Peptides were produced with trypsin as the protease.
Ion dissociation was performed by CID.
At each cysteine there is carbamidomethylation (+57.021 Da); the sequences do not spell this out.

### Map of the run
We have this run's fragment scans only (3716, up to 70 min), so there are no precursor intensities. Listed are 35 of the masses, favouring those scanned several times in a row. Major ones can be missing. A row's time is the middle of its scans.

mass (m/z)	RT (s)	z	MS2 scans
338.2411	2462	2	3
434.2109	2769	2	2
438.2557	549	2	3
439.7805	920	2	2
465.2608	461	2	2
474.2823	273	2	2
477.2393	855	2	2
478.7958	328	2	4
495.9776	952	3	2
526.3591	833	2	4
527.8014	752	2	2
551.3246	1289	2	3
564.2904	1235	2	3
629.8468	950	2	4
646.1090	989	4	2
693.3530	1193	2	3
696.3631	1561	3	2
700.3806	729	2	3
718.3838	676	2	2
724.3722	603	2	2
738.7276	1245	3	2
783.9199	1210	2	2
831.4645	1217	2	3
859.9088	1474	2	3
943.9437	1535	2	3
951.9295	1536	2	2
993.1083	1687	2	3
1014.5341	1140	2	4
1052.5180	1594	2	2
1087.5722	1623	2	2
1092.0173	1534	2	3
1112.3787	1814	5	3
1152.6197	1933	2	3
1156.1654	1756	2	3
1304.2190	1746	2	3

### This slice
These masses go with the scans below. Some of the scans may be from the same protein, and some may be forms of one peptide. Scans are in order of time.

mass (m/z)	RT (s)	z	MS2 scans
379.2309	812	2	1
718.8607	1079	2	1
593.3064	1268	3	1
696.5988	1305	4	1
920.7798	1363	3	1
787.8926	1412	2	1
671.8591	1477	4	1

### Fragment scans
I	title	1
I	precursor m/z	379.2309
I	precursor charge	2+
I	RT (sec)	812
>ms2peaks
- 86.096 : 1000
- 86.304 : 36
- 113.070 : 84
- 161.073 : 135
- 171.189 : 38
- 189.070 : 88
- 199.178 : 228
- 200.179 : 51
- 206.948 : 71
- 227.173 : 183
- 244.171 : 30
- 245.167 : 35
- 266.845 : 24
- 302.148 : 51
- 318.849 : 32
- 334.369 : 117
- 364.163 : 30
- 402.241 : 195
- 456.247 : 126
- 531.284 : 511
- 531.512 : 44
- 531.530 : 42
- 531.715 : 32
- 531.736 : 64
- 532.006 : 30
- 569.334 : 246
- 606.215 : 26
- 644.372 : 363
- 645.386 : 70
Marked peaks:
y4: 402.241
y5 +E: 531.284
y6 +L: 644.372
b2 +LL: 227.173
b5 +ERG: 569.334
a2: 199.178
imm. L/I: 86.096
Suggested sequence: LLERGLG
Estimated probability: 50%
Could also be: LLERGIG - 50%

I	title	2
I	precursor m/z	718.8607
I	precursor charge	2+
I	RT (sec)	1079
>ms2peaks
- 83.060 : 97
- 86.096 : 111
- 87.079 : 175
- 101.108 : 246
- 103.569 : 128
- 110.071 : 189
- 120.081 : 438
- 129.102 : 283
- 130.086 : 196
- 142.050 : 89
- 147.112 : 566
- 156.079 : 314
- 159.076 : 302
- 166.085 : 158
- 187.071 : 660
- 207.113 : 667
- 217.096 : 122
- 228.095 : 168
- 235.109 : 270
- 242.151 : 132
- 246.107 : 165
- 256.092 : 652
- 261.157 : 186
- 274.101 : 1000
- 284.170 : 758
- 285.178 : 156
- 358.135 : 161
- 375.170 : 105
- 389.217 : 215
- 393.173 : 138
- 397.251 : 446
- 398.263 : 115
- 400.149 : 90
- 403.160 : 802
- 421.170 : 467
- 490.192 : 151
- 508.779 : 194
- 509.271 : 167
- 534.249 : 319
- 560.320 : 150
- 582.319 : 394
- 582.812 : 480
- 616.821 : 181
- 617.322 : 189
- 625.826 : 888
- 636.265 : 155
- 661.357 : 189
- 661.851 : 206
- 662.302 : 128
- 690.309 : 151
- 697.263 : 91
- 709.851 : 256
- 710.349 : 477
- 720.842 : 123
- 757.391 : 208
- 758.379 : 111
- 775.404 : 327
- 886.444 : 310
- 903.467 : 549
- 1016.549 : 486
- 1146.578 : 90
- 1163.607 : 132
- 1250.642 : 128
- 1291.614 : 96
Marked peaks:
y1 +K: 147.112
y2 +H: 284.170
y3 +L: 397.251
y4 +Y: 560.320
y5 +T: 661.357
y6 +N: 775.404
y7 +Q: 903.467
y8 +I: 1016.549
y8 2+: 508.779
y9 +F: 1163.607
y9 2+: 582.319
y10 +S: 1250.642
y10 2+: 625.826
b2 +DA: 187.071
b3 +S: 274.101
b4 +F: 421.170
b5 +I: 534.249
b6 +Q: 662.302
y1-H2O: 129.102
y1-NH3: 130.086
y6-H2O: 757.391
y6-NH3: 758.379
y7-NH3: 886.444
y9-NH3: 1146.578
y10-H2O 2+: 616.821
y10-NH3 2+: 617.322
b3-H2O: 256.092
b4-H2O: 403.160
a2: 159.076
a3: 246.107
a4: 393.173
parent-H2O 2+: 709.851
parent-NH3 2+: 710.349
internal-FI: 261.157
internal-FIQ: 389.217
imm. L/I: 86.096
imm. K: 101.108
imm. H: 110.071
imm. F: 120.081
Suggested sequence: DASFIQNTYLHK
Estimated probability: 99%
Could also be: nothing close

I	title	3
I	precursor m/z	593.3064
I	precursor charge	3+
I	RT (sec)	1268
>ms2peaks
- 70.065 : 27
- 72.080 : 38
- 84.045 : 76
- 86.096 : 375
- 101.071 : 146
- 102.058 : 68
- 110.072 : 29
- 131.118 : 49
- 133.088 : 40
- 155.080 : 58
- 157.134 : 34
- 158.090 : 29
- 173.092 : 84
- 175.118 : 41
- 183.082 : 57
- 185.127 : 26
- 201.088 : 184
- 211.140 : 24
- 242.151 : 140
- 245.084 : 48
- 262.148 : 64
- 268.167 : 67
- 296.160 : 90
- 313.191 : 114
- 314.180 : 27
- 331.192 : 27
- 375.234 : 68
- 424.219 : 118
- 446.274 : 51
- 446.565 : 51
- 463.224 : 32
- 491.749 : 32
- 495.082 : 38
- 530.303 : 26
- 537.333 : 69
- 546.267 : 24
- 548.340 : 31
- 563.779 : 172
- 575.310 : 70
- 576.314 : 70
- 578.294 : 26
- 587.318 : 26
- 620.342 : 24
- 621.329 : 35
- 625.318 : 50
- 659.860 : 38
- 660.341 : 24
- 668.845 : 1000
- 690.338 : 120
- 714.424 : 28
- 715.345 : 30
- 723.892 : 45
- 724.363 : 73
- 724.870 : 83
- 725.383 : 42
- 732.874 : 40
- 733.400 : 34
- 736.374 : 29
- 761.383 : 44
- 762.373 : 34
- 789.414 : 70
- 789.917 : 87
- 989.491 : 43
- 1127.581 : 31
Marked peaks:
y1 +R: 175.118
y2 +S: 262.148
y3 +I: 375.234
y4 +A: 446.274
y5 +E: 575.310
y6 +D: 690.338
y7 +A: 761.383
y9 +DL: 989.491
y10 2+ +H: 563.779
y12 2+ +PI: 668.845
y13 2+ +Q: 732.874
b2 +EA: 201.088
b7: 789.414
y1-NH3: 158.090
y12-NH3 2+: 660.341
y13-NH3 2+: 724.363
b3-H2O: 296.160
b4-H2O: 424.219
a2: 173.092
internal-AL-CO: 157.134
internal-AL: 185.127
internal-LQ: 242.151
internal-PIHDL: 576.314
imm. P: 70.065
imm. E-H2O: 84.045
imm. L/I: 86.096
imm. Q: 101.071
imm. H: 110.072
y13-NH3 2+ 13C: 724.870
Suggested sequence: EALQPIHDLADEAISR
Estimated probability: 99%
Could also be: nothing close

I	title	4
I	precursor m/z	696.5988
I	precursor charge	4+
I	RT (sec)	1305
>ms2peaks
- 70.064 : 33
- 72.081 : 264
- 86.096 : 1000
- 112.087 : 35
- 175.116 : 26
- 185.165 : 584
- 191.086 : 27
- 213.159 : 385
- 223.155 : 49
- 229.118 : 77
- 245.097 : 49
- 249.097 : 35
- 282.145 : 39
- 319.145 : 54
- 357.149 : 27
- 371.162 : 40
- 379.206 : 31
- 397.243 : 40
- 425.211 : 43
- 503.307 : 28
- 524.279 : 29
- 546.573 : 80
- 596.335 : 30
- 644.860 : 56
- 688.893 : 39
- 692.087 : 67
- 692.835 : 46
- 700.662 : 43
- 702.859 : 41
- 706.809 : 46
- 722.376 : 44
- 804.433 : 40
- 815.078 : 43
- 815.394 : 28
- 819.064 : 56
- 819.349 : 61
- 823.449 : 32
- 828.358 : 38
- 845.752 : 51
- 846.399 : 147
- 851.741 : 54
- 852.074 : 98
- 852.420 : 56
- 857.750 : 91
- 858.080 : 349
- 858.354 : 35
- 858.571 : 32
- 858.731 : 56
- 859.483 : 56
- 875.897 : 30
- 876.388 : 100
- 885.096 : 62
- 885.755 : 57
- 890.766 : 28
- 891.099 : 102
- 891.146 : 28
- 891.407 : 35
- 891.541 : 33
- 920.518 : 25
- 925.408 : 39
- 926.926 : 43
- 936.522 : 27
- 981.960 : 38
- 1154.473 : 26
Marked peaks:
y1 +R: 175.116
y3 +SY: 425.211
y4 +V: 524.279
y7 +HDD: 891.407
y13 2+: 819.349
y13 3+: 546.573
y14 2+ +L: 875.897
y16 2+ +IV: 981.960
y17 3+ +H: 700.662
y21 3+: 857.750
y22 3+ +V: 890.766
b2 +IV: 213.159
b7-NH3: 804.433
a2: 185.165
parent-H2O 4+: 692.087
internal-VE: 229.118
internal-NNQ: 357.149
internal-LQH: 379.206
imm. V: 72.081
imm. L/I: 86.096
imm. R-NH3: 112.087
Suggested sequence: IVETLQHIVLNNQQDFHDDVSYR
Estimated probability: 90%
Could also be: nothing close

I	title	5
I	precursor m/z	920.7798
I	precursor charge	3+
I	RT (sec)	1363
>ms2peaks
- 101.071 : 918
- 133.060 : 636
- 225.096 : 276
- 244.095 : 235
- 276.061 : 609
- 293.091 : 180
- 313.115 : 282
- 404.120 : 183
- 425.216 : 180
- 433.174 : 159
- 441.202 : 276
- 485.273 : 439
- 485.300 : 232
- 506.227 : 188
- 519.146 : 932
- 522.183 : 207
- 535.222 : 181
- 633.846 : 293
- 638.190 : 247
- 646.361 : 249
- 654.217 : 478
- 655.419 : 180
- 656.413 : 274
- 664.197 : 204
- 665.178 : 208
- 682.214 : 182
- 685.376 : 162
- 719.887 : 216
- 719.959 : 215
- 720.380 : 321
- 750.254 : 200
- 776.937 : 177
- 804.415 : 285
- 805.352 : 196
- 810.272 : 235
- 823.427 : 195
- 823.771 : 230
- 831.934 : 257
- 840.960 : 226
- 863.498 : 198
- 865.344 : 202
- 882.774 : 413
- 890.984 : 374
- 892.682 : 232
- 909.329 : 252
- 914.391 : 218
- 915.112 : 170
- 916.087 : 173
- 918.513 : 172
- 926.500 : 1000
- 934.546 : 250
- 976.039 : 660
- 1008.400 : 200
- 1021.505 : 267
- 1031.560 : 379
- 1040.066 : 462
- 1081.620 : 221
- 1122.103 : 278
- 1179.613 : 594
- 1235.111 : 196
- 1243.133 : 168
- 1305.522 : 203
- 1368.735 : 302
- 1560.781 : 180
Marked peaks:
y6: 655.419
y8 +AH: 863.498
y9 +A: 934.546
y10 +F: 1081.620
y12 2+ +GQ: 633.846
y14 2+ +AT: 719.887
y17 2+ +TQI: 890.984
y18 2+ +A: 926.500
y19 2+ +V: 976.039
y20 2+ +Q: 1040.066
y23 2+ +QDY: 1243.133
b2 +DC: 276.061
b3 +Q: 404.120
b4 +D: 519.146
b5 +Y: 682.214
b6 +Q: 810.272
b7 +V: 909.329
y16-NH3 2+: 831.934
y20-NH3 2+: 1031.560
b5-H2O: 664.197
b5-NH3: 665.178
b11-NH3: 1305.522
a5: 654.217
parent-NH3 3+: 915.112
imm. Q: 101.071
Suggested sequence: DCQDYQVATQIATGQFAAHPAIQVK
Estimated probability: 99%
Could also be: nothing close

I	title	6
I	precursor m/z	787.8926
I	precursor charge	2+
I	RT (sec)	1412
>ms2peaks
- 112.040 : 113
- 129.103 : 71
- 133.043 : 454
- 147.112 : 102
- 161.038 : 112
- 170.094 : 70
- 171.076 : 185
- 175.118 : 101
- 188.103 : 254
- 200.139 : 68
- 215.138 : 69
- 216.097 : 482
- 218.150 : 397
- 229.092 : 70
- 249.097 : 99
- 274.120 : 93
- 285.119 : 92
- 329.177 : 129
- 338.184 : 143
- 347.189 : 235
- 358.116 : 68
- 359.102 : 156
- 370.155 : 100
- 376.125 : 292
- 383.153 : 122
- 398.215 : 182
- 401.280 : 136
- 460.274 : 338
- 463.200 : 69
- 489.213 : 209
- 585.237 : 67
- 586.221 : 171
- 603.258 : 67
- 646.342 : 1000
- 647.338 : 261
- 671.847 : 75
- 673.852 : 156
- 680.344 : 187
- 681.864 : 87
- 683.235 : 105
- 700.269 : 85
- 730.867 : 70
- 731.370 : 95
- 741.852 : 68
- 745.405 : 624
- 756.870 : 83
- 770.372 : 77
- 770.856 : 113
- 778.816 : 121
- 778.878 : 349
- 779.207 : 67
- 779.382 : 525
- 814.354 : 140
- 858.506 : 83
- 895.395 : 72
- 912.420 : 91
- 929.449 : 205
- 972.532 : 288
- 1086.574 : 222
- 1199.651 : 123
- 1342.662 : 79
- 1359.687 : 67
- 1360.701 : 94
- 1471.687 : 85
Marked peaks:
y1 +K: 147.112
y2 +A: 218.150
y3 +E: 347.189
y4 +L: 460.274
y6 +GE: 646.342
y7 +V: 745.405
y8 +L: 858.506
y9 +N: 972.532
y10 +N: 1086.574
y11 +L: 1199.651
y12 +C: 1359.687
y12 2+: 680.344
y13 2+ +T: 730.867
b2 +NT: 216.097
b3 +C: 376.125
b4 +L: 489.213
b5 +N: 603.258
b8 +NLV: 929.449
y1-H2O: 129.103
y2-H2O: 200.139
y3-H2O: 329.177
y12-NH3: 1342.662
y12-NH3 2+: 671.847
b3-H2O: 358.116
b3-NH3: 359.102
b5-H2O: 585.237
b5-NH3: 586.221
b6-NH3: 700.269
b8-NH3: 912.420
a2: 188.103
parent-H2O 2+: 778.878
parent-NH3 2+: 779.382
internal-NN: 229.092
internal-CL: 274.120
imm. C(cam): 133.043
y13 2+ 13C: 731.370
y12 13C: 1360.701
Suggested sequence: NTCLNNLVGELEAK
Estimated probability: 99%
Could also be: nothing close

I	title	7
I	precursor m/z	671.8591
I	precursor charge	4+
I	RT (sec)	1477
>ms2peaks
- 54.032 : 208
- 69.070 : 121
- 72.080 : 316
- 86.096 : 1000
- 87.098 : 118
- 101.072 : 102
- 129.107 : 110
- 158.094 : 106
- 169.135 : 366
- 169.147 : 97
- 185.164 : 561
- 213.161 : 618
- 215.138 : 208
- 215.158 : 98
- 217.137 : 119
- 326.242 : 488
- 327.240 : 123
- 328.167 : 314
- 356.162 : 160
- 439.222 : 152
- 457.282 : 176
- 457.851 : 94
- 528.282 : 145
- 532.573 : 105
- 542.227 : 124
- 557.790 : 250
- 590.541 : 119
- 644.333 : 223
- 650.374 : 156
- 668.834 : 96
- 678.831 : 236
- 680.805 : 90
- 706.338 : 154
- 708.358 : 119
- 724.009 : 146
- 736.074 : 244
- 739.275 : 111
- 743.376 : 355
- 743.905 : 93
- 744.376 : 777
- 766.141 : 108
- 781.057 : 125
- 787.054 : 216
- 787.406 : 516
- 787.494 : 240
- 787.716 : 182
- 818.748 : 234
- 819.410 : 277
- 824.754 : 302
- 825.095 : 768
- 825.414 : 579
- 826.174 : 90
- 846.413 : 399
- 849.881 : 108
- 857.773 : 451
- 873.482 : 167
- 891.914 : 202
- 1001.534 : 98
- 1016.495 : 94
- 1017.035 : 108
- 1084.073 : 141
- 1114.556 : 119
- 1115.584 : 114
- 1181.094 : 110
Marked peaks:
y8: 873.482
y9 +Q: 1001.534
y18 2+: 1016.495
y20 2+ +PV: 1114.556
y20 3+: 743.376
y21 3+ +M: 787.054
y21 4+: 590.541
y22 3+ +L: 824.754
y23 3+ +V: 857.773
b2 +IV: 213.161
b3 +L: 326.242
b4 +M: 457.282
b19 2+: 1084.073
y1-NH3: 158.094
a2: 185.164
internal-MPV: 328.167
imm. V: 72.080
imm. L/I: 86.096
imm. Q: 101.072
imm. L/I 13C: 87.098
y22 3+ 13C: 825.095
Suggested sequence: IVLMPVHTDADIDKIQLEIQAGSR plus a sodium ion in place of a proton (+21.982 Da), site not determined
Estimated probability: 40%
Could also be: nothing close

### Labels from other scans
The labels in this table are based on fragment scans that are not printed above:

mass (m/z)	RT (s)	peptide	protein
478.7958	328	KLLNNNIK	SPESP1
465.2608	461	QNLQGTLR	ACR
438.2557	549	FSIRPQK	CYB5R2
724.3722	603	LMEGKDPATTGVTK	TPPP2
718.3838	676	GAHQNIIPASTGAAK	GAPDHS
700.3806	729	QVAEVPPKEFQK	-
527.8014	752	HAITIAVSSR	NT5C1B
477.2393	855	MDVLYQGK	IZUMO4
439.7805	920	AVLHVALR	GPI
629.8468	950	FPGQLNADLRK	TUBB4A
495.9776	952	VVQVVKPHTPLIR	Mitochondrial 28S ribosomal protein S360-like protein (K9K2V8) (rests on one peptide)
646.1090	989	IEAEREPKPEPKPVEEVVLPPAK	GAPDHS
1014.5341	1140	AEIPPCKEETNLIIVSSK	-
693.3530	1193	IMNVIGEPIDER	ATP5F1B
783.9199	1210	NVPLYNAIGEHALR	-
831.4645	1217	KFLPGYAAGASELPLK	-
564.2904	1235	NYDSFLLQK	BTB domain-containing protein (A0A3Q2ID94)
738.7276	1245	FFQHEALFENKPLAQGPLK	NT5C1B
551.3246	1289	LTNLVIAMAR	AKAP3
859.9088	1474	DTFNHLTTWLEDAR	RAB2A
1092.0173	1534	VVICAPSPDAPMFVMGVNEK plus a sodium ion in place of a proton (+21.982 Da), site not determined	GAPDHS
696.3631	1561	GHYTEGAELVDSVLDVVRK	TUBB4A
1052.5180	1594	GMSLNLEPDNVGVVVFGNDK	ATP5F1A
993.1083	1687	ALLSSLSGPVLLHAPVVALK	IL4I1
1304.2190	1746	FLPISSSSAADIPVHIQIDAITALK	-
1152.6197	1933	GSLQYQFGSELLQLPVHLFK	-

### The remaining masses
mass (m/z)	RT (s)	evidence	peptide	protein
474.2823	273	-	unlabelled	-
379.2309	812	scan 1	LLERGLG (I or L uncertain)	-
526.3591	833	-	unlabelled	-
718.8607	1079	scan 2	DASFIQNTYLHK	-
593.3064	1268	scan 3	EALQPIHDLADEAISR	-
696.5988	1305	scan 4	IVETLQHIVLNNQQDFHDDVSYR	-
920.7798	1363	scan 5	DCQDYQVATQIATGQFAAHPAIQVK	-
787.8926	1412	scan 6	NTCLNNLVGELEAK	-
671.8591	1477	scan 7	IVLMPVHTDADIDKIQLEIQAGSR with a sodium ion in place of a proton (+21.982 Da) (unlocalised) (only a guess)	-
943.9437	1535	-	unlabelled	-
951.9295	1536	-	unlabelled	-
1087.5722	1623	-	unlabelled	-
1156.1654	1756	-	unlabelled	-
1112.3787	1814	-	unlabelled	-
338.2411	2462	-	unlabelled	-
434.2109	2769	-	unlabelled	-